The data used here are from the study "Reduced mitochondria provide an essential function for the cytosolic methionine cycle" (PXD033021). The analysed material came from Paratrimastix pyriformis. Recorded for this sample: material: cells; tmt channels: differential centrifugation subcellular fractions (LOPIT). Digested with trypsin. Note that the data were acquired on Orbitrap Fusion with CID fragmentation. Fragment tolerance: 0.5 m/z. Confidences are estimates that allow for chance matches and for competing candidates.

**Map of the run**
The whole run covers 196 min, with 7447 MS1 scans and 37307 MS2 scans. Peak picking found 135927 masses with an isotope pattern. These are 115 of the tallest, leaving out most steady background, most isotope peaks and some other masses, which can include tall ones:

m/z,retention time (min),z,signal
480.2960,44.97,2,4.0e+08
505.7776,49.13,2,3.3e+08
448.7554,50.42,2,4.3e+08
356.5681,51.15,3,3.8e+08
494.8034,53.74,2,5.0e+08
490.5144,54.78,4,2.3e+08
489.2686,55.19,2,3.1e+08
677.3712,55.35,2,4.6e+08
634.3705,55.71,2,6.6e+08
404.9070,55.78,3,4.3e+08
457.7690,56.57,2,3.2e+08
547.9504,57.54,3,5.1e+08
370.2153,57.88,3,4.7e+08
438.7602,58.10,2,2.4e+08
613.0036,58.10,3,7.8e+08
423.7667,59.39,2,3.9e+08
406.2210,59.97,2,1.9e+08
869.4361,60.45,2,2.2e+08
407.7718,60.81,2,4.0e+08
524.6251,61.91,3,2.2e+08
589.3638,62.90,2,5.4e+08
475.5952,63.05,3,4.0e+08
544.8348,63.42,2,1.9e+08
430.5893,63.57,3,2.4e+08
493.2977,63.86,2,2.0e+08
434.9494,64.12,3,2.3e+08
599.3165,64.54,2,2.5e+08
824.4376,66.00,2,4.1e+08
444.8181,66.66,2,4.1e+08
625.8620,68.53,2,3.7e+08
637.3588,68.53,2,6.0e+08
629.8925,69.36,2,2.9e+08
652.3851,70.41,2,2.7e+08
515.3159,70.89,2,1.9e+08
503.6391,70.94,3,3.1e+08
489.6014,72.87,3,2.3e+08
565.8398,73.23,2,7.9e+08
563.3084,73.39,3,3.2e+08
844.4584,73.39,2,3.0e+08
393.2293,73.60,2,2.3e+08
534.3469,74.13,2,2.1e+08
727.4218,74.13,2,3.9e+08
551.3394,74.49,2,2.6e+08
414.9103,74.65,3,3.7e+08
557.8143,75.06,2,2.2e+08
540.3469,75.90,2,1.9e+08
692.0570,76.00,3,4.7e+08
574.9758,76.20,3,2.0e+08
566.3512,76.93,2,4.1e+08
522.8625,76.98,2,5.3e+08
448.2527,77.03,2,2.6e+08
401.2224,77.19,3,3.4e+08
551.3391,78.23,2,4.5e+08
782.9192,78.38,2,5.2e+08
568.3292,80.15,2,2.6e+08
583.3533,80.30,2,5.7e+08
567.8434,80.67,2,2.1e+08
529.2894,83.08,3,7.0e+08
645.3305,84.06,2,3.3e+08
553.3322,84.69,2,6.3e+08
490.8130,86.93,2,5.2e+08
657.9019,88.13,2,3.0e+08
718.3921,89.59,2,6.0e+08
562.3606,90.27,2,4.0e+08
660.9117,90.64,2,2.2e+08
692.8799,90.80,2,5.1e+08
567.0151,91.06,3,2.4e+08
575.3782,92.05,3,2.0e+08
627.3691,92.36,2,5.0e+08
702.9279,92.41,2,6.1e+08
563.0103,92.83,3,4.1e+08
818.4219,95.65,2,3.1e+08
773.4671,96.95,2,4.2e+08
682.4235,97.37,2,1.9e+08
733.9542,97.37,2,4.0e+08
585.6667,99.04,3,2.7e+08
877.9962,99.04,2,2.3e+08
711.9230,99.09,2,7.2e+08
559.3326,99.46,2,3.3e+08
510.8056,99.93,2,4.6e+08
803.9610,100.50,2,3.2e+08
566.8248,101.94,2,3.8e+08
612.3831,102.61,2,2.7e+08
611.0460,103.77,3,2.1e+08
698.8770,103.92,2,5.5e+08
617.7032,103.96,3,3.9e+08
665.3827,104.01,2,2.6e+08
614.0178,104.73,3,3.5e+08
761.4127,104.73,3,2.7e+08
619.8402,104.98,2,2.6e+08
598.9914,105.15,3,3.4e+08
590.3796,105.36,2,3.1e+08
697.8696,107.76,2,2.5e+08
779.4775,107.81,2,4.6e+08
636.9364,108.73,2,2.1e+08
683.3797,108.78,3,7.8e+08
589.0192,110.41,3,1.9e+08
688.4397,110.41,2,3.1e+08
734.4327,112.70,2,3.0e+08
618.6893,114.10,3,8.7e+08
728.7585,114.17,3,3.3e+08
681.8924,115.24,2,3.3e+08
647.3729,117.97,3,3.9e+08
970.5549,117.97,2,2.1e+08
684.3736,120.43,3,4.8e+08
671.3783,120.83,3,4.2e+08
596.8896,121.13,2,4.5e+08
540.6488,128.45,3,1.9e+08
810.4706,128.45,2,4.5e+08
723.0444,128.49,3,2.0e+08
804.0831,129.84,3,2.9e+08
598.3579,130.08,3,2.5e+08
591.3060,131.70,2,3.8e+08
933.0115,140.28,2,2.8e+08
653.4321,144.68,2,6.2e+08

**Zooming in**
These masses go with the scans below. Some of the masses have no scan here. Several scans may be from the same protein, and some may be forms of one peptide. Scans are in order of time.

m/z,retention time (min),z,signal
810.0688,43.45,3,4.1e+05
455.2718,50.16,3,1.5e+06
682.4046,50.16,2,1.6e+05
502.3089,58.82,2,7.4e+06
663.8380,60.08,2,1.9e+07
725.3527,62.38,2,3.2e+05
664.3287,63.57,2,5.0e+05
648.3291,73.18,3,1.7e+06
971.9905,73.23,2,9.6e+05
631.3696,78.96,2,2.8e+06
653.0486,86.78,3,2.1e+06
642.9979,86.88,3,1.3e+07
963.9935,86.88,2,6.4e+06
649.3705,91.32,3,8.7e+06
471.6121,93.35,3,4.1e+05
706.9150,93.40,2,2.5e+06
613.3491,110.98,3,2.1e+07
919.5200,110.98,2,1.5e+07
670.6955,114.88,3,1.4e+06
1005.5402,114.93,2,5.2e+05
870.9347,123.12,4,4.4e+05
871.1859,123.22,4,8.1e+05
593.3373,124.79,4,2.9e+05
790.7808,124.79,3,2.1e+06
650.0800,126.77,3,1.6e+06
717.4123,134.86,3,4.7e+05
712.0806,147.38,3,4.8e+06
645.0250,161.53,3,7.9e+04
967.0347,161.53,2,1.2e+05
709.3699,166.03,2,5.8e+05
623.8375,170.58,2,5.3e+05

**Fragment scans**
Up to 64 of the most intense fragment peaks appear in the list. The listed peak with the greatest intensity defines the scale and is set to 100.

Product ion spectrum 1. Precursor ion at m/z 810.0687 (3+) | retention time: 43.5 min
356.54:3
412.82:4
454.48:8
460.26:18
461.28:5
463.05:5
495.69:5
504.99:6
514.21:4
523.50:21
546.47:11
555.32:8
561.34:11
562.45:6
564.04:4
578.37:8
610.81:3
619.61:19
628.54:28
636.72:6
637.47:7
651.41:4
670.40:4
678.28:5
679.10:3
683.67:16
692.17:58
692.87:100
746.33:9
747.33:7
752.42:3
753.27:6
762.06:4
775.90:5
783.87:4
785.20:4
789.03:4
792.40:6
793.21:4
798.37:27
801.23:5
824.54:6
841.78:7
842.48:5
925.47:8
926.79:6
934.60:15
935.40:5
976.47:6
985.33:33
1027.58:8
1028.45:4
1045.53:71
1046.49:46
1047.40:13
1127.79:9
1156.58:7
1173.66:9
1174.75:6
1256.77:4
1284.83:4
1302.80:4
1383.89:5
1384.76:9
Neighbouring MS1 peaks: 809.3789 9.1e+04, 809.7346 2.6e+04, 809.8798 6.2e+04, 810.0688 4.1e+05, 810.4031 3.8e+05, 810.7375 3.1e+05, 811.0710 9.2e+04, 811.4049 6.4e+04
Proposed sequence: [TMT6plex]-SHQELTTTQQPSDGQTPTSR
Match probability: 99%
Protein: Polypyrimidine tract-binding protein 3 (PAPYR_406, A0ABQ8UZY9)
Fragment annotation: 460.26 [y4] | 561.34 [y5] | 746.33 [y7] | 1045.53 [y10] | 523.50 [y10++] | 1173.66 [y11] | 651.41 [y12++] | 752.42 [y14++] | 824.54 [b5] | 412.82 [b5++] | 628.54 [b9++] | 1383.89 [b10] | 692.17 [b10++] | 934.60 [b15++] | 985.33 [b16++] | 1384.76 [y13-H2O] | 683.67 [b10-H2O++] | 454.48 [b2 or b6-H2O++] | 1127.79 [b19++ or b8] | 461.28 [y4 isotope] | 1046.49 [y10 isotope] | 1174.75 [y11 isotope]

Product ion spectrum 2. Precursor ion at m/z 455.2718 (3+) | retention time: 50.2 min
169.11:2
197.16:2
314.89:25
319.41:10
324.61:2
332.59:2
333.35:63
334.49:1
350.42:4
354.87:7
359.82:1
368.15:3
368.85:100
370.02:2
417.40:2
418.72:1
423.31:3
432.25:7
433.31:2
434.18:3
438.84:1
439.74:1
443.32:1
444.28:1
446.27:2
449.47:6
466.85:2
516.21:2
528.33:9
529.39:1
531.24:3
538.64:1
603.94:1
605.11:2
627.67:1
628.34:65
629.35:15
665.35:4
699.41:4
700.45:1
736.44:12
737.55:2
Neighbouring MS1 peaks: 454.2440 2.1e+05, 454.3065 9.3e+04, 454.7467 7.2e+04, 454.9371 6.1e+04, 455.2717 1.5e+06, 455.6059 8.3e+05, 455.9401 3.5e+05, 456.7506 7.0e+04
Proposed sequence: [TMT6plex]-LGQHAPVVASR
Match probability: 99%
Protein: Polypyrimidine tract-binding protein 3 (PAPYR_406, A0ABQ8UZY9)
Fragment annotation: 432.25 [y4] | 531.24 [y5] | 628.34 [y6] | 314.89 [y6++] | 699.41 [y7] | 350.42 [y7++] | 528.33 [b3] | 665.35 [b4] | 736.44 [b5] | 368.85 [b5++] | 417.40 [b6++] | 333.35 [b4++ or y3] | 449.47 [parent-H2O+++] | 433.31 [y4 isotope] | 529.39 [b3 isotope] | 629.35 [y6 isotope] | 700.45 [y7 isotope] | 737.55 [b5 isotope]

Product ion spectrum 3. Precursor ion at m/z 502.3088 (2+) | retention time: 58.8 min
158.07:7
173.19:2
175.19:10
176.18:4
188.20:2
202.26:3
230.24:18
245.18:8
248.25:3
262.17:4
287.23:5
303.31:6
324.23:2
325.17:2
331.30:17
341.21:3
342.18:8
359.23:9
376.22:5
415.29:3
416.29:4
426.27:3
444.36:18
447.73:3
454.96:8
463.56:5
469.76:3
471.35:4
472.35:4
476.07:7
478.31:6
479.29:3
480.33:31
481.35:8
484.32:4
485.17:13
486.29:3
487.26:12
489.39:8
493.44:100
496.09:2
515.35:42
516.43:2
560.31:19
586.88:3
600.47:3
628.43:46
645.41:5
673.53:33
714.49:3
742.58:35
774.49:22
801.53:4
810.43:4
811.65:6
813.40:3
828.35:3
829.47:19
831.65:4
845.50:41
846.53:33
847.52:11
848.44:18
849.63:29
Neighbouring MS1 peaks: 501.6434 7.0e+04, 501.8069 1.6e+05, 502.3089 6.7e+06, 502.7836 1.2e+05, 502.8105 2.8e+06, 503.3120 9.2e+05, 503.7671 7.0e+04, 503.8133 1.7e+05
Proposed sequence: [TMT6plex]-TLALNSR
Match probability: 99%
Protein: RNase Bm2 (PAPYR_10082, A0ABQ8U9M7)
Fragment annotation: 175.19 [y1] | 262.17 [y2] | 376.22 [y3] | 489.39 [y4] | 560.31 [y5] | 673.53 [y6] | 331.30 [b1] | 444.36 [b2] | 515.35 [b3] | 628.43 [b4] | 742.58 [b5] | 829.47 [b6] | 158.07 [y1-NH3] | 359.23 [y3-NH3] | 471.35 [y4-H2O] | 472.35 [y4-NH3] | 426.27 [b2-H2O] | 811.65 [b6-H2O] | 303.31 [a1] | 416.29 [a2] | 487.26 [a3] | 493.44 [parent-H2O++] | 516.43 [b3 isotope]

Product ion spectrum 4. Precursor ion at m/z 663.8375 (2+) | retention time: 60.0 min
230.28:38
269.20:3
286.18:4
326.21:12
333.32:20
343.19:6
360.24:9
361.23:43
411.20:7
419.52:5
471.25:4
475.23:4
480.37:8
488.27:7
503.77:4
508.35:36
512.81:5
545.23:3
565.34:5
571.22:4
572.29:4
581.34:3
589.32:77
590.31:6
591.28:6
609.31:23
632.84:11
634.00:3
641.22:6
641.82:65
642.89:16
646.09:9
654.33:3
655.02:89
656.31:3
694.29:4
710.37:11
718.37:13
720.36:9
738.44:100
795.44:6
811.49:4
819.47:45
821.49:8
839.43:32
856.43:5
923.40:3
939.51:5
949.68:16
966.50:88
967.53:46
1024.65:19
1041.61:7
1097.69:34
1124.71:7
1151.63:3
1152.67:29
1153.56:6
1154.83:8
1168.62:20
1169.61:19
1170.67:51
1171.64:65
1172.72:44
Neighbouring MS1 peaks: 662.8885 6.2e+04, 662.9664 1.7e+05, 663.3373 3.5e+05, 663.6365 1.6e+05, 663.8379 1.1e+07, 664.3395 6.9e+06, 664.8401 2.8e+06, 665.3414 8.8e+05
Proposed sequence: [TMT6plex]-MFTETQGQR
Match probability: 99%
Protein: Polypyrimidine tract-binding protein 3 (PAPYR_406, A0ABQ8UZY9)
Fragment annotation: 360.24 [y3] | 488.27 [y4] | 589.32 [y5] | 718.37 [y6] | 819.47 [y7] | 966.50 [y8] | 361.23 [b1] | 508.35 [b2] | 609.31 [b3] | 738.44 [b4] | 839.43 [b5] | 1024.65 [b7] | 1152.67 [b8] | 343.19 [y3-NH3] | 471.25 [y4-NH3] | 572.29 [y5-NH3] | 591.28 [b3-H2O] | 720.36 [b4-H2O] | 821.49 [b5-H2O] | 333.32 [a1] | 480.37 [a2] | 581.34 [a3] | 710.37 [a4] | 811.49 [a5] | 939.51 [a6] | 655.02 [parent-H2O++] | 590.31 [y5 isotope] | 1153.56 [b8 isotope]

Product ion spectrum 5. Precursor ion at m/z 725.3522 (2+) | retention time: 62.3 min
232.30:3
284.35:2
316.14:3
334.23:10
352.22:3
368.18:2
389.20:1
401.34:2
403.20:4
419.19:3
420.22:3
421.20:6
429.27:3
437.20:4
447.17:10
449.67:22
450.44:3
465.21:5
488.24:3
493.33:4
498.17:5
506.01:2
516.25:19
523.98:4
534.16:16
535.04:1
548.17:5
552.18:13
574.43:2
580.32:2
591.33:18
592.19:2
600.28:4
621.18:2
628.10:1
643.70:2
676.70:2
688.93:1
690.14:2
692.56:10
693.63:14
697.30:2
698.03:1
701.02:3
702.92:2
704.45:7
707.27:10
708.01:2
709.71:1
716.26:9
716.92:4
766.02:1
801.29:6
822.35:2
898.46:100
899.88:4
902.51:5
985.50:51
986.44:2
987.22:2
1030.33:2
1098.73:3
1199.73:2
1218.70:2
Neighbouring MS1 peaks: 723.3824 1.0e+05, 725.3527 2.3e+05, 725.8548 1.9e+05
Proposed sequence: YSTISPPGVNSDGR
Match probability: 99%
Protein: Polypyrimidine tract-binding protein 3 (PAPYR_406, A0ABQ8UZY9)
Fragment annotation: 232.30 [y2] | 548.17 [y5] | 704.45 [y7] | 801.29 [y8] | 401.34 [y8++] | 898.46 [y9] | 449.67 [y9++] | 985.50 [y10] | 493.33 [y10++] | 1098.73 [y11] | 600.28 [y12++] | 352.22 [b3] | 465.21 [b4] | 552.18 [b5] | 902.51 [b9] | 591.33 [y12-H2O++] | 334.23 [b3-H2O] | 447.17 [b4-H2O] | 534.16 [b5-H2O] | 437.20 [a4] | 716.26 [parent-H2O++] | 535.04 [b5-H2O isotope] | 986.44 [y10 isotope]

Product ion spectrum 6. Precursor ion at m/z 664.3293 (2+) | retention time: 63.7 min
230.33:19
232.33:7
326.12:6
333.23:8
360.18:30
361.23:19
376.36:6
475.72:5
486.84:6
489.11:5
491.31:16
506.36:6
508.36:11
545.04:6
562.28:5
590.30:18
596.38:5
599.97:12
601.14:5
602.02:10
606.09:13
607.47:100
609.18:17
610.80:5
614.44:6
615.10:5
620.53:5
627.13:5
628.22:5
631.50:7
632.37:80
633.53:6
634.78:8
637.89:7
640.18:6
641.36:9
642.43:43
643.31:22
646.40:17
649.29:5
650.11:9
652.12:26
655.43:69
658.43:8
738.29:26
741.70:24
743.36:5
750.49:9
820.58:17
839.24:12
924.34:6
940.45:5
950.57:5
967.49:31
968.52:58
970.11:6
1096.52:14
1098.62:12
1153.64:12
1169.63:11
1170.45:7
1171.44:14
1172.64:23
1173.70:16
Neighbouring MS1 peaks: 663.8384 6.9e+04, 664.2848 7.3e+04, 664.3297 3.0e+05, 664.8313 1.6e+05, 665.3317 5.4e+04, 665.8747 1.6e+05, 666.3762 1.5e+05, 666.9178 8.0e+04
Against scan 4, this peptide measures about 0.98 Da heavier. The peaks in common include scan 4's b2, b3, b4, b5 and y3.
Proposed sequence: [TMT6plex]-MFTETQ[Deamidated]GQR
Match probability: 98%
Protein: Polypyrimidine tract-binding protein 3 (PAPYR_406, A0ABQ8UZY9)
Fragment annotation: 360.18 [y3] | 489.11 [y4] | 590.30 [y5] | 820.58 [y7] | 967.49 [y8] | 508.36 [b2] | 609.18 [b3] | 738.29 [b4] | 839.24 [b5] | 968.52 [b6] | 1153.64 [b8] | 333.23 [a1] | 940.45 [a6] | 655.43 [parent-H2O++]

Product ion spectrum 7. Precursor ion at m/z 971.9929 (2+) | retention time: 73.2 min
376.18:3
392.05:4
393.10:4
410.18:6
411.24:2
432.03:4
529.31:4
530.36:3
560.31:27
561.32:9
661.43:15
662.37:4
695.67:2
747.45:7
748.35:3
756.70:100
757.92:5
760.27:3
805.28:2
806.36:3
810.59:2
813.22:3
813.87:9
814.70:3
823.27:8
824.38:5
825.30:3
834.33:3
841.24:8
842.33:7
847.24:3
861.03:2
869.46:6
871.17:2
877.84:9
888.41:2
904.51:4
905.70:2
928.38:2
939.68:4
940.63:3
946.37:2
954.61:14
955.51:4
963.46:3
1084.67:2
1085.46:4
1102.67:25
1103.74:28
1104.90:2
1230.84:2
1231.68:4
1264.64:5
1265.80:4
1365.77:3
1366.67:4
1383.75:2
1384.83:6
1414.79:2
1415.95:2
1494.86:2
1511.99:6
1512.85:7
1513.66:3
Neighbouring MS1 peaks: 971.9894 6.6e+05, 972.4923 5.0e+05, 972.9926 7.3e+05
Proposed sequence: [Acetyl]-M[Oxidation]QNPPSQPTGSVTPSK[TMT6plex]
Match probability: 99%
Protein: Polypyrimidine tract-binding protein 3 (PAPYR_406, A0ABQ8UZY9)
Fragment annotation: 376.18 [y1] | 560.31 [y3] | 661.43 [y4] | 904.51 [y7] | 1102.67 [y9] | 1230.84 [y10] | 1414.79 [y12] | 1511.99 [y13] | 756.70 [y13++] | 813.87 [y14++] | 877.84 [y15++] | 432.03 [b3] | 529.31 [b4] | 841.24 [b7] | 1383.75 [b13] | 1084.67 [y9-H2O] | 1494.86 [y13-NH3] | 823.27 [b7-H2O] | 1264.64 [b12-H2O] | 1365.77 [b13-H2O] | 1366.67 [b13-NH3] | 561.32 [y3 isotope] | 662.37 [y4 isotope] | 905.70 [y7 isotope] | 1265.80 [b12-H2O isotope] | 1415.95 [y12 isotope]

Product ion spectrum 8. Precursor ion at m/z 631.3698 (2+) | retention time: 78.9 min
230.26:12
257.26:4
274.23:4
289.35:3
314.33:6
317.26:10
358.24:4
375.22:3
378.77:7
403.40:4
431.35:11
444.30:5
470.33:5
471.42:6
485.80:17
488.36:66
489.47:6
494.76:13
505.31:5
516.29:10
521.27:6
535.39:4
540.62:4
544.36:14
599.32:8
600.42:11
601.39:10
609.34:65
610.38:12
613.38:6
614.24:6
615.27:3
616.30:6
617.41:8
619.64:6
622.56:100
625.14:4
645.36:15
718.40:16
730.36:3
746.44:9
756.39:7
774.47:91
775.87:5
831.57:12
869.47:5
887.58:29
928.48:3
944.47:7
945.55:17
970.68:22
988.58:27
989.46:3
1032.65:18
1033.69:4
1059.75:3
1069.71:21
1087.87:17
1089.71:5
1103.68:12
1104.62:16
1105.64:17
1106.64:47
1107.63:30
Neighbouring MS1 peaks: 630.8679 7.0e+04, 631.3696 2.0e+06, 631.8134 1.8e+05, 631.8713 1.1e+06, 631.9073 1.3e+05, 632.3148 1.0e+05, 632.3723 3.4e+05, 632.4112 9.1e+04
Proposed sequence: [TMT6plex]-SNLTELTVR
Match probability: 99%
Protein: Polypyrimidine tract-binding protein 3 (PAPYR_406, A0ABQ8UZY9)
Fragment annotation: 274.23 [y2] | 375.22 [y3] | 488.36 [y4] | 617.41 [y5] | 718.40 [y6] | 831.57 [y7] | 945.55 [y8] | 317.26 [b1] | 431.35 [b2] | 544.36 [b3] | 645.36 [b4] | 774.47 [b5] | 887.58 [b6] | 988.58 [b7] | 257.26 [y2-NH3] | 358.24 [y3-NH3] | 470.33 [y4-H2O] | 471.42 [y4-NH3] | 599.32 [y5-H2O] | 600.42 [y5-NH3] | 928.48 [y8-NH3] | 756.39 [b5-H2O] | 869.47 [b6-H2O] | 1069.71 [b8-H2O] | 289.35 [a1] | 403.40 [a2] | 516.29 [a3] | 746.44 [a5] | 1059.75 [a8] | 622.56 [parent-H2O++] | 489.47 [y4 isotope] | 989.46 [b7 isotope]

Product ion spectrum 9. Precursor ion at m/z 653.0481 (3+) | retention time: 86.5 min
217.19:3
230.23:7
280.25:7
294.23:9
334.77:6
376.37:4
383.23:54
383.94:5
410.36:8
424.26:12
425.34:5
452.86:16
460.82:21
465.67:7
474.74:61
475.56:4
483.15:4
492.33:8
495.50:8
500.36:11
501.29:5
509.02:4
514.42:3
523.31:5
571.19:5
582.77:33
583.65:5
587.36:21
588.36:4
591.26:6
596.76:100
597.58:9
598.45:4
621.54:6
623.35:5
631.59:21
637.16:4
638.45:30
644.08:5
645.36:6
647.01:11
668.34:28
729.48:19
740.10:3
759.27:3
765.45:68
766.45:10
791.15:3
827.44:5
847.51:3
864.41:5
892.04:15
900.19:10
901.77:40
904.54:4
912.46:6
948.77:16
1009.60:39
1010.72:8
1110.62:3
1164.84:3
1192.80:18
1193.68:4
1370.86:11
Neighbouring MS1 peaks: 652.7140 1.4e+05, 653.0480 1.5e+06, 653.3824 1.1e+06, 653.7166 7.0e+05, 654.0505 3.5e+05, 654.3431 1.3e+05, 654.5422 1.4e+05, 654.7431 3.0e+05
Proposed sequence: [TMT6plex]-K[TMT6plex]PYTPFPPAPVER
Match probability: 99%
Protein: KRR1 small subunit processome component (PAPYR_3684, A0ABQ8UPA3)
Fragment annotation: 500.36 [y4] | 571.19 [y5] | 668.34 [y6] | 334.77 [y6++] | 765.45 [y7] | 383.23 [y7++] | 912.46 [y8] | 1009.60 [y9] | 1110.62 [y10] | 1370.86 [y12] | 587.36 [b1] | 294.23 [b1++] | 847.51 [b3] | 424.26 [b3++] | 948.77 [b4] | 474.74 [b4++] | 1192.80 [b6] | 596.76 [b6++] | 645.36 [b7++] | 729.48 [b9++] | 892.04 [b12++] | 647.01 [parent-H2O+++] | 588.36 [b1 isotope] | 766.45 [y7 isotope] | 1010.72 [y9 isotope] | 1193.68 [b6 isotope]

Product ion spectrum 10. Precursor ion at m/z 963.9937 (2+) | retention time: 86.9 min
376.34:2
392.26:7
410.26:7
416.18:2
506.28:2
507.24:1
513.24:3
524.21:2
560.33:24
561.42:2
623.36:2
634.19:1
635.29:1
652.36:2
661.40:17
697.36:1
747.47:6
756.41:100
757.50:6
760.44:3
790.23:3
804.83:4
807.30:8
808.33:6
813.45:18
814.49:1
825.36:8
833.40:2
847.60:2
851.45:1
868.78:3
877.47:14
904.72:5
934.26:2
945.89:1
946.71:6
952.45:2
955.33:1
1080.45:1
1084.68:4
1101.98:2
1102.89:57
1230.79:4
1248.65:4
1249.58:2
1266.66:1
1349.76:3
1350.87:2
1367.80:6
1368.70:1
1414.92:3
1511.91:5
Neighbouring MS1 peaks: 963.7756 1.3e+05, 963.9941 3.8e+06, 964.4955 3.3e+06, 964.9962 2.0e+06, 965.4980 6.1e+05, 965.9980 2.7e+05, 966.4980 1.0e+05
Against scan 7, the neutral mass is about 16.00 Da lighter. The peaks in common include scan 7's y7, y9, y10, y12, y13, y13++, y14++ and y15++. Shifted by that mass: scan 7's b3 to 416.18, b4 to 513.24, b7 to 825.36, b13 to 1367.80.
Proposed sequence: [Acetyl]-MQNPPSQPTGSVTPSK[TMT6plex]
Match probability: 99%
Protein: Polypyrimidine tract-binding protein 3 (PAPYR_406, A0ABQ8UZY9)
Fragment annotation: 376.34 [y1] | 560.33 [y3] | 661.40 [y4] | 760.44 [y5] | 847.60 [y6] | 904.72 [y7] | 1102.89 [y9] | 1230.79 [y10] | 1414.92 [y12] | 1511.91 [y13] | 756.41 [y13++] | 813.45 [y14++] | 877.47 [y15++] | 416.18 [b3] | 513.24 [b4] | 825.36 [b7] | 1266.66 [b12] | 1367.80 [b13] | 1084.68 [y9-H2O] | 807.30 [b7-H2O] | 1248.65 [b12-H2O] | 1349.76 [b13-H2O] | 561.42 [y3 isotope] | 1350.87 [b13-H2O isotope] | 1368.70 [b13 isotope]

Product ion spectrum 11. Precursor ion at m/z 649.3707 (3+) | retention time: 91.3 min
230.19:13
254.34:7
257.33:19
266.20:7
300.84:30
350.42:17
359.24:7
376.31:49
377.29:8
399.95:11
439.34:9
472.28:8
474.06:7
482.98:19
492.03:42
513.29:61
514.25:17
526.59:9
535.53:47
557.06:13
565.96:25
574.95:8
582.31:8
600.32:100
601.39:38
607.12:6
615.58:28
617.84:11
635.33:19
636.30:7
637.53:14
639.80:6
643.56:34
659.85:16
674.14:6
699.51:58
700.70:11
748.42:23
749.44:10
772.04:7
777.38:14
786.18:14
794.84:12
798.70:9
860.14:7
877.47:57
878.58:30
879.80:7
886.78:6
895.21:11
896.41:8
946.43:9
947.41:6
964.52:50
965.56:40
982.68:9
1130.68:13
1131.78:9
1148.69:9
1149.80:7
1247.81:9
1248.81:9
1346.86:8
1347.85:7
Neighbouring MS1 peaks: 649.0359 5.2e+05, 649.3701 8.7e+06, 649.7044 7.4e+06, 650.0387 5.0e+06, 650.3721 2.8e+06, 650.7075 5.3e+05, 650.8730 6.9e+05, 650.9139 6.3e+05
Proposed sequence: [TMT6plex]-ELYLESPSVVSHK[TMT6plex]
Match probability: 99%
Protein: CDT1 Geminin-binding domain-containing protein (PAPYR_1409, A0ABQ8USV4)
Fragment annotation: 376.31 [y1] | 513.29 [y2] | 257.33 [y2++] | 600.32 [y3] | 300.84 [y3++] | 699.51 [y4] | 350.42 [y4++] | 399.95 [y5++] | 982.68 [y7] | 492.03 [y7++] | 535.53 [y8++] | 794.84 [y12++] | 472.28 [b2] | 635.33 [b3] | 748.42 [b4] | 877.47 [b5] | 439.34 [b5++] | 964.52 [b6] | 1148.69 [b8] | 574.95 [b8++] | 1346.86 [b10] | 674.14 [b10++] | 786.18 [b12++] | 582.31 [y3-H2O] | 565.96 [b8-H2O++] | 615.58 [b9-H2O++] | 482.98 [b6++ or y7-H2O++] | 643.56 [parent-H2O+++] | 377.29 [y1 isotope] | 514.25 [y2 isotope] | 601.39 [y3 isotope] | 636.30 [b3 isotope] | 700.70 [y4 isotope] | 749.44 [b4 isotope] | 878.58 [b5 isotope] | 1149.80 [b8 isotope] | 1347.85 [b10 isotope]

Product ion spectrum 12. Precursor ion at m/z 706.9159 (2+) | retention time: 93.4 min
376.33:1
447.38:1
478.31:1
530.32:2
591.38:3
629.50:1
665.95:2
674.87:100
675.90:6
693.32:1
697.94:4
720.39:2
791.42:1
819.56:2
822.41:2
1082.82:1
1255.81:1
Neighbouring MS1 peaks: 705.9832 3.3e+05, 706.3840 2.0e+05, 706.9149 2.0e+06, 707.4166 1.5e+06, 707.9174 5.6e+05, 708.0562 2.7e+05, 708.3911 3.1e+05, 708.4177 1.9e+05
Proposed sequence: [TMT6plex]-TFIEVM[Oxidation]AK[TMT6plex]
Match probability: 90%
Protein: CDT1 Geminin-binding domain-containing protein (PAPYR_1409, A0ABQ8USV4)
Fragment annotation: 376.33 [y1] | 447.38 [y2] | 478.31 [b2] | 591.38 [b3] | 720.39 [b4] | 819.56 [b5] | 697.94 [parent-H2O++]

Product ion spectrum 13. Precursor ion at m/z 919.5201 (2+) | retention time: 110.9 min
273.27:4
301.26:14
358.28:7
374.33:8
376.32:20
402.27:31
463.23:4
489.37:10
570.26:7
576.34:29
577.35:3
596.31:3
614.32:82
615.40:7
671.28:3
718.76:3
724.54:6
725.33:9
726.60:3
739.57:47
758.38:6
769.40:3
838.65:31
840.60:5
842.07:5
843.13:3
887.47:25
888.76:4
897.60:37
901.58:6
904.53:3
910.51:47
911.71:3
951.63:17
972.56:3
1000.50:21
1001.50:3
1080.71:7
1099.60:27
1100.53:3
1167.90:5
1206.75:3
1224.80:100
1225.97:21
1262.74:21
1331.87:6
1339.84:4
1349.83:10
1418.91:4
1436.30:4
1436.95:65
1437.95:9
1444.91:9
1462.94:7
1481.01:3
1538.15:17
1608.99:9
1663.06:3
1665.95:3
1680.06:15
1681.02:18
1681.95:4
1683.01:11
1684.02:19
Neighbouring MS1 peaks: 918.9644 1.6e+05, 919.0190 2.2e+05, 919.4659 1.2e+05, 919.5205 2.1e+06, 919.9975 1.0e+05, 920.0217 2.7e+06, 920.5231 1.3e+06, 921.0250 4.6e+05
Proposed sequence: [TMT6plex]-ATPDGSEIVYSLK[TMT6plex]
Match probability: 99%
Protein: CDT1 Geminin-binding domain-containing protein (PAPYR_1409, A0ABQ8USV4)
Fragment annotation: 376.32 [y1] | 489.37 [y2] | 576.34 [y3] | 739.57 [y4] | 838.65 [y5] | 951.63 [y6] | 1080.71 [y7] | 1167.90 [y8] | 1224.80 [y9] | 1339.84 [y10] | 1436.95 [y11] | 1538.15 [y12] | 769.40 [y12++] | 301.26 [b1] | 402.27 [b2] | 614.32 [b4] | 671.28 [b5] | 758.38 [b6] | 887.47 [b7] | 1000.50 [b8] | 1099.60 [b9] | 1262.74 [b10] | 1349.83 [b11] | 1462.94 [b12] | 358.28 [y1-H2O] | 1206.75 [y9-H2O] | 1418.91 [y11-H2O] | 596.31 [b4-H2O] | 1331.87 [b11-H2O] | 1444.91 [b12-H2O] | 273.27 [a1] | 374.33 [a2] | 972.56 [a8] | 910.51 [parent-H2O++] | 577.35 [y3 isotope] | 615.40 [b4 isotope] | 1001.50 [b8 isotope] | 1100.53 [b9 isotope] | 1225.97 [y9 isotope] | 1437.95 [y11 isotope]

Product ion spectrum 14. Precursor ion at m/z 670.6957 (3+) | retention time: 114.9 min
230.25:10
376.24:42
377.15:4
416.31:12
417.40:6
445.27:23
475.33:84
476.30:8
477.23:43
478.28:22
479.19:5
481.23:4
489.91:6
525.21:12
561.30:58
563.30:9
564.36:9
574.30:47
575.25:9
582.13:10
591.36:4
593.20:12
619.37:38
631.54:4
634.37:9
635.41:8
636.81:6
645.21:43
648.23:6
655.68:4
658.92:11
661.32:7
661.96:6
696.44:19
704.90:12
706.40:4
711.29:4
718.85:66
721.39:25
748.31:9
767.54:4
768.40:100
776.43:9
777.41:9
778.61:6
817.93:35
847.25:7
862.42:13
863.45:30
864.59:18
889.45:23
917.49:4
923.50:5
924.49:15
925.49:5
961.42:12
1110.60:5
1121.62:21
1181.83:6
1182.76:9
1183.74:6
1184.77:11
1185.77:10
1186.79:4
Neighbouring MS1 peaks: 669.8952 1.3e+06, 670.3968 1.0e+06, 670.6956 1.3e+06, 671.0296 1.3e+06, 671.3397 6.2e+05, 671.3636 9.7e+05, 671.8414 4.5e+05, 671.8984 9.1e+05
Proposed sequence: [TMT6plex]-NFQPMNC[Carbamidomethyl]PAFVVK[TMT6plex]
Match probability: 99%
Protein: RNase Bm2 (PAPYR_10082, A0ABQ8U9M7)
Fragment annotation: 376.24 [y1] | 475.33 [y2] | 574.30 [y3] | 721.39 [y4] | 889.45 [y6] | 445.27 [y6++] | 525.21 [y7++] | 582.13 [y8++] | 696.44 [y10++] | 619.37 [b3] | 847.25 [b5] | 961.42 [b6] | 481.23 [b6++] | 1121.62 [b7] | 561.30 [b7++] | 645.21 [b9++] | 718.85 [b10++] | 768.40 [b11++] | 817.93 [b12++] | 591.36 [a3] | 377.15 [y1 isotope] | 476.30 [y2 isotope] | 575.25 [y3 isotope]

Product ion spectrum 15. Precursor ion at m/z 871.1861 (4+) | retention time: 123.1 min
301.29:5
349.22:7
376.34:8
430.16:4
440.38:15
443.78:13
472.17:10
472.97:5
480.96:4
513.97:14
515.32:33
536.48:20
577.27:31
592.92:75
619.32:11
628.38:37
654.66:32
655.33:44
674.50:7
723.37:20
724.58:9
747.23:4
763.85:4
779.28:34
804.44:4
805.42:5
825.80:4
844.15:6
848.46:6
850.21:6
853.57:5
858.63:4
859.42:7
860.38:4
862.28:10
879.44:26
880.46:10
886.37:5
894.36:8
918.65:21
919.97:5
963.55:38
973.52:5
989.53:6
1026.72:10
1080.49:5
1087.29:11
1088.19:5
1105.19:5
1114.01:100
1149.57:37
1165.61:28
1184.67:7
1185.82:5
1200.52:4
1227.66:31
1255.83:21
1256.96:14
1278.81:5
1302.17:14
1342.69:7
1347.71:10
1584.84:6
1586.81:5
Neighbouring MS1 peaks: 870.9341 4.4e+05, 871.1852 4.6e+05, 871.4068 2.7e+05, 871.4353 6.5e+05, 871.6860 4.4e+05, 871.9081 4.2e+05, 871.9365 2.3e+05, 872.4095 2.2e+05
Proposed sequence: [TMT6plex]-APPPMYGQLAPTQQM[Oxidation]MGQPGQFPYGADK[TMT6plex] as its M+1 isotope
Match probability: 45%
Competing matches: [TMT6plex]-APPPMYGQLAPTQQMM[Oxidation]GQPGQFPYGADK[TMT6plex] as its M+1 isotope (40%)
Same sequence; the site is what is uncertain.
Protein: Polypyrimidine tract-binding protein 3 (PAPYR_406, A0ABQ8UZY9)
Fragment annotation under the best match: 376.34 [y1] | 619.32 [y4] | 879.44 [y6] | 440.38 [y6++] | 1026.72 [y7] | 513.97 [y7++] | 655.33 [y10++] | 1114.01 [y18++] | 301.29 [b1] | 723.37 [b5] | 443.78 [b6++] | 472.17 [b7++] | 536.48 [b8++] | 1184.67 [b9] | 592.92 [b9++] | 1255.83 [b10] | 628.38 [b10++] | 1087.29 [b18++] | 862.28 [y6-NH3] | 919.97 [b15-H2O++] | 1227.66 [a10 or b21++] | 880.46 [y6 isotope] | 1185.82 [b9 isotope] | 1256.96 [b10 isotope]

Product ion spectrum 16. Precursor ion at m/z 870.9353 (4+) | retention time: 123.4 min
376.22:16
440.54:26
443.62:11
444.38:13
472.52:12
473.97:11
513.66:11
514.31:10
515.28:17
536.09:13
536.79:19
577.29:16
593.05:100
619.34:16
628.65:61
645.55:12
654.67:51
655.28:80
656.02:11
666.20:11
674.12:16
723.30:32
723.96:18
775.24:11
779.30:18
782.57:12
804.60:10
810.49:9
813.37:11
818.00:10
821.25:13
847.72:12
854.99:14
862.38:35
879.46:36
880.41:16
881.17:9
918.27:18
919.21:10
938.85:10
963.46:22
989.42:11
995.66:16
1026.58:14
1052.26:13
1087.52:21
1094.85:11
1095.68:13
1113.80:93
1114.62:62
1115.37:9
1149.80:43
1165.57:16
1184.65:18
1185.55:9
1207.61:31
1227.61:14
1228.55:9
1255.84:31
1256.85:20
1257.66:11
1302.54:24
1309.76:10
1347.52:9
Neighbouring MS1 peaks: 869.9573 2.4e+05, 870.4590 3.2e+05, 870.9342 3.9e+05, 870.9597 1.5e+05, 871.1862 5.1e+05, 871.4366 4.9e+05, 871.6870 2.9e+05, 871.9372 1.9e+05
Proposed sequence: [TMT6plex]-APPPMYGQLAPTQQMM[Oxidation]GQPGQFPYGADK[TMT6plex]
Match probability: 45%
Competing matches: [TMT6plex]-APPPMYGQLAPTQQM[Oxidation]MGQPGQFPYGADK[TMT6plex] (40%)
Same sequence; the site is what is uncertain.
Protein: Polypyrimidine tract-binding protein 3 (PAPYR_406, A0ABQ8UZY9)
Fragment annotation under the best match: 376.22 [y1] | 619.34 [y4] | 782.57 [y5] | 879.46 [y6] | 440.54 [y6++] | 1026.58 [y7] | 1113.80 [y18++] | 723.30 [b5] | 1184.65 [b9] | 593.05 [b9++] | 1255.84 [b10] | 880.41 [y6 isotope] | 1185.55 [b9 isotope] | 1256.85 [b10 isotope]

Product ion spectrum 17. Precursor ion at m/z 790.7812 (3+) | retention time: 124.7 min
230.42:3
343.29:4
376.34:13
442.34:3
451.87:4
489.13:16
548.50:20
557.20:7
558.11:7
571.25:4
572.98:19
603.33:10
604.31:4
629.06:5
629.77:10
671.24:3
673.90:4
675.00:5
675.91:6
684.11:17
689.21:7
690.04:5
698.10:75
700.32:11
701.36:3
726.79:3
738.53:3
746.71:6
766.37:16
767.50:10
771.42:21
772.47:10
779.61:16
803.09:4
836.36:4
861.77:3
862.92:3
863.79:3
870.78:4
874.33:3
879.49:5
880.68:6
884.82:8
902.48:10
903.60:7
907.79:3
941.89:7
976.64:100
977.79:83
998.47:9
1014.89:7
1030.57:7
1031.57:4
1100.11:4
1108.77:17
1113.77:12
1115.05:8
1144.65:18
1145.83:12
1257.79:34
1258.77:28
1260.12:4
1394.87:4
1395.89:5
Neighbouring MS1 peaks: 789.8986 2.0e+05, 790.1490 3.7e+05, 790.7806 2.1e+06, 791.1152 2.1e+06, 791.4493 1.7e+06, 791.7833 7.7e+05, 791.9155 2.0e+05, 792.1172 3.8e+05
Proposed sequence: [TMT6plex]-IVEEAMQNIHPIYNIK[TMT6plex]
Match probability: 99%
Protein: KRR1 small subunit processome component (PAPYR_3684, A0ABQ8UPA3)
Fragment annotation: 376.34 [y1] | 603.33 [y3] | 766.37 [y4] | 879.49 [y5] | 976.64 [y6] | 1113.77 [y7] | 1014.89 [y15++] | 343.29 [b1] | 442.34 [b2] | 571.25 [b3] | 700.32 [b4] | 771.42 [b5] | 902.48 [b6] | 1030.57 [b7] | 1144.65 [b8] | 572.98 [b8++] | 1257.79 [b9] | 629.77 [b9++] | 1394.87 [b10] | 698.10 [b10++] | 803.09 [b12++] | 998.47 [b15++] | 489.13 [y2 or y6++] | 604.31 [y3 isotope] | 701.36 [b4 isotope] | 767.50 [y4 isotope] | 772.47 [b5 isotope] | 903.60 [b6 isotope] | 1031.57 [b7 isotope] | 1145.83 [b8 isotope] | 1258.77 [b9 isotope]

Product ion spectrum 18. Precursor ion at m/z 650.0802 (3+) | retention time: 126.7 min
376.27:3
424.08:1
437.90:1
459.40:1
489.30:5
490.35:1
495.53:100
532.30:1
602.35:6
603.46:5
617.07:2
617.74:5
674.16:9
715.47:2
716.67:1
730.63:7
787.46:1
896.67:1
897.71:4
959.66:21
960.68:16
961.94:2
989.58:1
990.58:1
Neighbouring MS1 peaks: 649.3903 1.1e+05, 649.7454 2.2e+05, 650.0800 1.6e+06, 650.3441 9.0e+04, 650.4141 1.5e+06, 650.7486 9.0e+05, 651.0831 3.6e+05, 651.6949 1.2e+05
Proposed sequence: [TMT6plex]-K[TMT6plex]TWDPFIIIK[TMT6plex]
Match probability: 99%
Protein: KRR1 small subunit processome component (PAPYR_3684, A0ABQ8UPA3)
Fragment annotation: 376.27 [y1] | 489.30 [y2] | 602.35 [y3] | 715.47 [y4] | 959.66 [y6] | 989.58 [b4] | 495.53 [b4++] | 617.74 [b6++] | 674.16 [b7++] | 730.63 [b8++] | 490.35 [y2 isotope] | 716.67 [y4 isotope] | 960.68 [y6 isotope]

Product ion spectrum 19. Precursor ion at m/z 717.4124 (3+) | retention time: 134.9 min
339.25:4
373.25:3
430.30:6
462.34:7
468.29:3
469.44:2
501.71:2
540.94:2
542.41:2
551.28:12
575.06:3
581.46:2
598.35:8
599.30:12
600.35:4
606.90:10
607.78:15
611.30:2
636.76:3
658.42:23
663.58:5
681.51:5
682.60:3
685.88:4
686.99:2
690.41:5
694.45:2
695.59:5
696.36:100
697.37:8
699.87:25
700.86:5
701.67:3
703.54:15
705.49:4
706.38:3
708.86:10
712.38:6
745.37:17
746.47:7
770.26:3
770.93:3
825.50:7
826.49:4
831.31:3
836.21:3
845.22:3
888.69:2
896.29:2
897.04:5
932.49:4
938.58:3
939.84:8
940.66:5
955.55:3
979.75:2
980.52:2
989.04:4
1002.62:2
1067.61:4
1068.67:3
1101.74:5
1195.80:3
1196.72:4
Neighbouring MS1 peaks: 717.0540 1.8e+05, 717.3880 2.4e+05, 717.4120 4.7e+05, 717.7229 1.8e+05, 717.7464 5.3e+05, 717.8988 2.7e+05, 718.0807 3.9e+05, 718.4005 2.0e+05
Proposed sequence: [TMT6plex]-SIPAM[Oxidation]PLQELILHSISR
Match probability: 99%
Protein: CDT1 Geminin-binding domain-containing protein (PAPYR_1409, A0ABQ8USV4)
Fragment annotation: 462.34 [y4] | 599.30 [y5] | 712.38 [y6] | 825.50 [y7] | 938.58 [y8] | 1067.61 [y9] | 703.54 [y12++] | 430.30 [b2] | 745.37 [b5] | 955.55 [b7] | 606.90 [b9++] | 600.35 [y5 isotope] | 746.47 [b5 isotope] | 826.49 [y7 isotope] | 1068.67 [y9 isotope]

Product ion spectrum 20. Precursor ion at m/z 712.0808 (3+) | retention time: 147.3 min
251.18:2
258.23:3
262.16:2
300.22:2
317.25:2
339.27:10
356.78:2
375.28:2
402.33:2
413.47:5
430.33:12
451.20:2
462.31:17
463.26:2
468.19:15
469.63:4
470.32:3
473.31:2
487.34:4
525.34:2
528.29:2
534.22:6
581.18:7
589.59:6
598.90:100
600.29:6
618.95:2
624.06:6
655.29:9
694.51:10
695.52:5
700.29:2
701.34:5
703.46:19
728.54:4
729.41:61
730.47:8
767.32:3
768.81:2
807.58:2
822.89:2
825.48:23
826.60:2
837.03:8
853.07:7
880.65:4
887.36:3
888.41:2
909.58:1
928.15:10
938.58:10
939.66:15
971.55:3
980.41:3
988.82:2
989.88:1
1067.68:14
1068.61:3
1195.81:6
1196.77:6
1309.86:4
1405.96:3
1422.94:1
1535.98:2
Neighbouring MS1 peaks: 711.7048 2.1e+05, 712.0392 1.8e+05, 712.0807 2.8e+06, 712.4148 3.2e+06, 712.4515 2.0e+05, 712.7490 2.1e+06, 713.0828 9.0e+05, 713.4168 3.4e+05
Relative to scan 19, this peptide measures about 15.99 Da lighter. Shared peaks include that scan's b2, y4, y7, y8 and y12++. Shifted by that mass: that scan's b5 to 729.41, b7 to 939.66.
Proposed sequence: [TMT6plex]-SIPAMPLQELILHSISR
Match probability: 99%
Protein: CDT1 Geminin-binding domain-containing protein (PAPYR_1409, A0ABQ8USV4)
Fragment annotation: 262.16 [y2] | 375.28 [y3] | 462.31 [y4] | 825.48 [y7] | 413.47 [y7++] | 938.58 [y8] | 1195.81 [y10] | 1405.96 [y12] | 703.46 [y12++] | 853.07 [y15++] | 317.25 [b1] | 430.33 [b2] | 729.41 [b5] | 939.66 [b7] | 1196.77 [b9] | 1309.86 [b10] | 1422.94 [b11] | 1535.98 [b12] | 837.03 [b13++] | 880.65 [b14++] | 928.15 [b15-H2O++] | 402.33 [a2] | 655.29 [b10++ or y11++] | 694.51 [y12-H2O++ or y6-H2O] | 1067.68 [y9 or b8] | 463.26 [y4 isotope] | 730.47 [b5 isotope]

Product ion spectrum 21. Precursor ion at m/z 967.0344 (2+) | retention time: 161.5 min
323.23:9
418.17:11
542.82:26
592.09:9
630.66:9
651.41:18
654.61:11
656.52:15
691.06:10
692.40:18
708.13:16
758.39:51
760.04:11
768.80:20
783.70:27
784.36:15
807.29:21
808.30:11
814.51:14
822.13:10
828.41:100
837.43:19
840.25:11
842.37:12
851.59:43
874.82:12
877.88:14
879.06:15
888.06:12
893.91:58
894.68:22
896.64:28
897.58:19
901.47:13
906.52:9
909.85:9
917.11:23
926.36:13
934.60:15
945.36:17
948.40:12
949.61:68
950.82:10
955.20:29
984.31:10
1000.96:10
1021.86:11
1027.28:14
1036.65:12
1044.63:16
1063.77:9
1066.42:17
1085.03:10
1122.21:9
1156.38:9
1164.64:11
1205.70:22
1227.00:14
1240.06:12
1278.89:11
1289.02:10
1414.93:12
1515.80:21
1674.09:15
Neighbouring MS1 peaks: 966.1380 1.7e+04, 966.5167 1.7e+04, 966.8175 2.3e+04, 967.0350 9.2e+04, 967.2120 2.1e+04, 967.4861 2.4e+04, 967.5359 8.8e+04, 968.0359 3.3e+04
Proposed sequence: [TMT6plex]-NQALLQFQELTSAIQ
Match probability: 90%
Protein: Polypyrimidine tract-binding protein 3 (PAPYR_406, A0ABQ8UZY9)
Fragment annotation: 418.17 [y4] | 1036.65 [y9] | 1164.64 [y10] | 656.52 [b4] | 1044.63 [b7] | 1414.93 [b10] | 1515.80 [b11] | 1674.09 [b13]

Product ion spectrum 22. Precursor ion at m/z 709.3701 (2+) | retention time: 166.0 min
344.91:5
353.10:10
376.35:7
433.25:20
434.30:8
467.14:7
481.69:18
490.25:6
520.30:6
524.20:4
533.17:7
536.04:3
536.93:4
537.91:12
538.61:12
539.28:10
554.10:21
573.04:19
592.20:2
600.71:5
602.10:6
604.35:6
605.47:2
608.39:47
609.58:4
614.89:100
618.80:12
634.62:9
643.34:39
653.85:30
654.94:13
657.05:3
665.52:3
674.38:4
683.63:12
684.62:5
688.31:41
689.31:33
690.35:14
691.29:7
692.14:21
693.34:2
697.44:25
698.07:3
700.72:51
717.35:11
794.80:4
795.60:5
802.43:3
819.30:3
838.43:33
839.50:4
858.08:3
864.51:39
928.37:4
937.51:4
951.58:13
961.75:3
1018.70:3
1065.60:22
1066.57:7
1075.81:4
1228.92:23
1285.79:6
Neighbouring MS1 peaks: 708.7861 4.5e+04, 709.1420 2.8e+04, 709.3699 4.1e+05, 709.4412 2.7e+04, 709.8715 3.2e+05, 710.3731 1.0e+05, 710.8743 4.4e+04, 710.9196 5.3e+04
Proposed sequence: [TMT6plex]-LFNLFSNYGN
Match probability: 99%
Protein: Polypyrimidine tract-binding protein 3 (PAPYR_406, A0ABQ8UZY9)
Fragment annotation: 353.10 [y3] | 467.14 [y4] | 554.10 [y5] | 928.37 [y8] | 490.25 [b2] | 604.35 [b3] | 717.35 [b4] | 864.51 [b5] | 951.58 [b6] | 1065.60 [b7] | 1285.79 [b9] | 700.72 [parent-H2O++] | 605.47 [b3 isotope] | 1066.57 [b7 isotope]

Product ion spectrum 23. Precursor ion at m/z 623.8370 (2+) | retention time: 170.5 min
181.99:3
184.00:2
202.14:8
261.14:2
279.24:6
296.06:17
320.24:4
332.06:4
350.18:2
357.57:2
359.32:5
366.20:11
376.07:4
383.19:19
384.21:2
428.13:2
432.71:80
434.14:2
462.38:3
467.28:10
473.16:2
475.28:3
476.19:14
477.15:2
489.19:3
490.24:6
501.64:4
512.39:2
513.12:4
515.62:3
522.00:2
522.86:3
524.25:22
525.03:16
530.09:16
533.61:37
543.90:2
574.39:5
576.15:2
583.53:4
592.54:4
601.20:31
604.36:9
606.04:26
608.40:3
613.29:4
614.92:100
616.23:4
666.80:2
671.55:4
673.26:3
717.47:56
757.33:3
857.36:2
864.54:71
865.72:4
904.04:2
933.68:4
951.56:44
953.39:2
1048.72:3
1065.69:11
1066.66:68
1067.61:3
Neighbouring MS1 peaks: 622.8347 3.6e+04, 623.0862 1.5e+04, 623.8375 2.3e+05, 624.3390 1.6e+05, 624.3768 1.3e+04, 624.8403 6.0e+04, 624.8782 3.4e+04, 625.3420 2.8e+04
Compared with scan 22, the neutral mass is about 171.07 Da lighter. Shared peaks include scan 22's b2, b3, b4, b5, b6 and b7. Shifted by that mass: that scan's y3 to 181.99 (y1 here), y4 to 296.06 (y2 here), y5 to 383.19 (y3 here), y8 to 757.33 (y6 here).
Proposed sequence: [TMT6plex]-LFNLFSNY
Match probability: 99%
Protein: Polypyrimidine tract-binding protein 3 (PAPYR_406, A0ABQ8UZY9)
Fragment annotation: 181.99 [y1] | 296.06 [y2] | 383.19 [y3] | 530.09 [y4] | 757.33 [y6] | 490.24 [b2] | 604.36 [b3] | 717.47 [b4] | 864.54 [b5] | 951.56 [b6] | 1065.69 [b7] | 366.20 [y3-NH3] | 513.12 [y4-NH3] | 933.68 [b6-H2O] | 1048.72 [b7-NH3] | 462.38 [a2] | 614.92 [parent-H2O++] | 384.21 [y3 isotope] | 865.72 [b5 isotope]

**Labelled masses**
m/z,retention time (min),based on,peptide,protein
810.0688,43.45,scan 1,[TMT6plex]-SHQELTTTQQPSDGQTPTSR,Polypyrimidine tract-binding protein 3 (A0ABQ8UZY9)
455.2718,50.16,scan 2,[TMT6plex]-LGQHAPVVASR,Polypyrimidine tract-binding protein 3 (A0ABQ8UZY9)
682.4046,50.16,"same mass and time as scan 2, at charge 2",[TMT6plex]-LGQHAPVVASR,Polypyrimidine tract-binding protein 3 (A0ABQ8UZY9)
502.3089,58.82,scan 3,[TMT6plex]-TLALNSR,RNase Bm2 (A0ABQ8U9M7)
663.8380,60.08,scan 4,[TMT6plex]-MFTETQGQR,Polypyrimidine tract-binding protein 3 (A0ABQ8UZY9)
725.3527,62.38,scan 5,YSTISPPGVNSDGR,Polypyrimidine tract-binding protein 3 (A0ABQ8UZY9)
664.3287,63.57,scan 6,[TMT6plex]-MFTETQ[Deamidated]GQR,Polypyrimidine tract-binding protein 3 (A0ABQ8UZY9)
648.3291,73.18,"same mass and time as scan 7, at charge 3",[Acetyl]-M[Oxidation]QNPPSQPTGSVTPSK[TMT6plex],Polypyrimidine tract-binding protein 3 (A0ABQ8UZY9)
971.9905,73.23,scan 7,[Acetyl]-M[Oxidation]QNPPSQPTGSVTPSK[TMT6plex],Polypyrimidine tract-binding protein 3 (A0ABQ8UZY9)
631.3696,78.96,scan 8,[TMT6plex]-SNLTELTVR,Polypyrimidine tract-binding protein 3 (A0ABQ8UZY9)
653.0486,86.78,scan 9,[TMT6plex]-K[TMT6plex]PYTPFPPAPVER,KRR1 small subunit processome component (A0ABQ8UPA3)
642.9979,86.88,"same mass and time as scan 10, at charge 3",[Acetyl]-MQNPPSQPTGSVTPSK[TMT6plex],Polypyrimidine tract-binding protein 3 (A0ABQ8UZY9)
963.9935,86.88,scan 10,[Acetyl]-MQNPPSQPTGSVTPSK[TMT6plex],Polypyrimidine tract-binding protein 3 (A0ABQ8UZY9)
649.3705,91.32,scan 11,[TMT6plex]-ELYLESPSVVSHK[TMT6plex],CDT1 Geminin-binding domain-containing protein (A0ABQ8USV4)
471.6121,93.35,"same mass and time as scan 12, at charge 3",[TMT6plex]-TFIEVM[Oxidation]AK[TMT6plex],CDT1 Geminin-binding domain-containing protein (A0ABQ8USV4)
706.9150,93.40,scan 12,[TMT6plex]-TFIEVM[Oxidation]AK[TMT6plex],CDT1 Geminin-binding domain-containing protein (A0ABQ8USV4)
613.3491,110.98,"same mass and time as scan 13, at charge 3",[TMT6plex]-ATPDGSEIVYSLK[TMT6plex],CDT1 Geminin-binding domain-containing protein (A0ABQ8USV4)
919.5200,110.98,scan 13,[TMT6plex]-ATPDGSEIVYSLK[TMT6plex],CDT1 Geminin-binding domain-containing protein (A0ABQ8USV4)
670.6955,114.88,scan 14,[TMT6plex]-NFQPMNC[Carbamidomethyl]PAFVVK[TMT6plex],RNase Bm2 (A0ABQ8U9M7)
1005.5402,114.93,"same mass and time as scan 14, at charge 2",[TMT6plex]-NFQPMNC[Carbamidomethyl]PAFVVK[TMT6plex],RNase Bm2 (A0ABQ8U9M7)
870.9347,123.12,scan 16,[TMT6plex]-APPPMYGQLAPTQQMM[Oxidation]GQPGQFPYGADK[TMT6plex] (site uncertain),Polypyrimidine tract-binding protein 3 (A0ABQ8UZY9)
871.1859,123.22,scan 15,[TMT6plex]-APPPMYGQLAPTQQM[Oxidation]MGQPGQFPYGADK[TMT6plex] as its M+1 isotope (site uncertain),Polypyrimidine tract-binding protein 3 (A0ABQ8UZY9)
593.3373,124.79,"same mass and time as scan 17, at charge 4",[TMT6plex]-IVEEAMQNIHPIYNIK[TMT6plex],KRR1 small subunit processome component (A0ABQ8UPA3)
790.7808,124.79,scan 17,[TMT6plex]-IVEEAMQNIHPIYNIK[TMT6plex],KRR1 small subunit processome component (A0ABQ8UPA3)
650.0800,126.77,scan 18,[TMT6plex]-K[TMT6plex]TWDPFIIIK[TMT6plex],KRR1 small subunit processome component (A0ABQ8UPA3)
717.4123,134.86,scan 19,[TMT6plex]-SIPAM[Oxidation]PLQELILHSISR,CDT1 Geminin-binding domain-containing protein (A0ABQ8USV4)
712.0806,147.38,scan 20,[TMT6plex]-SIPAMPLQELILHSISR,CDT1 Geminin-binding domain-containing protein (A0ABQ8USV4)
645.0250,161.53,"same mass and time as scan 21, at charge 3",[TMT6plex]-NQALLQFQELTSAIQ,Polypyrimidine tract-binding protein 3 (A0ABQ8UZY9)
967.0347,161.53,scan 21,[TMT6plex]-NQALLQFQELTSAIQ,Polypyrimidine tract-binding protein 3 (A0ABQ8UZY9)
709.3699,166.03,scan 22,[TMT6plex]-LFNLFSNYGN,Polypyrimidine tract-binding protein 3 (A0ABQ8UZY9)
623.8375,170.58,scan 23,[TMT6plex]-LFNLFSNY,Polypyrimidine tract-binding protein 3 (A0ABQ8UZY9)

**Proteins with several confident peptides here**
- Scans 1, 2, 4, 5, 6, 7, 8, 10, 15, 16, 21, 22 and 23: 10 peptides of Polypyrimidine tract-binding protein 3 (PAPYR_406, A0ABQ8UZY9). These scans cover residues 1-16, 52-66, 89-108, 189-197, 216-243, 260-269, 317-330 and 378-397 of its 436 residues.
- Scans 3 and 14: 2 peptides of RNase Bm2 (PAPYR_10082, A0ABQ8U9M7). These scans cover residues 178-184 and 244-256 of its 278 residues.
- Scans 9, 17 and 18: 3 peptides of KRR1 small subunit processome component (PAPYR_3684, A0ABQ8UPA3). These scans cover residues 105-114, 204-219 and 282-294 of its 406 residues.
- Scans 11, 12, 13, 19 and 20: 4 peptides of CDT1 Geminin-binding domain-containing protein (PAPYR_1409, A0ABQ8USV4). These scans cover residues 22-38, 42-49, 52-64 and 109-121 of its 128 residues.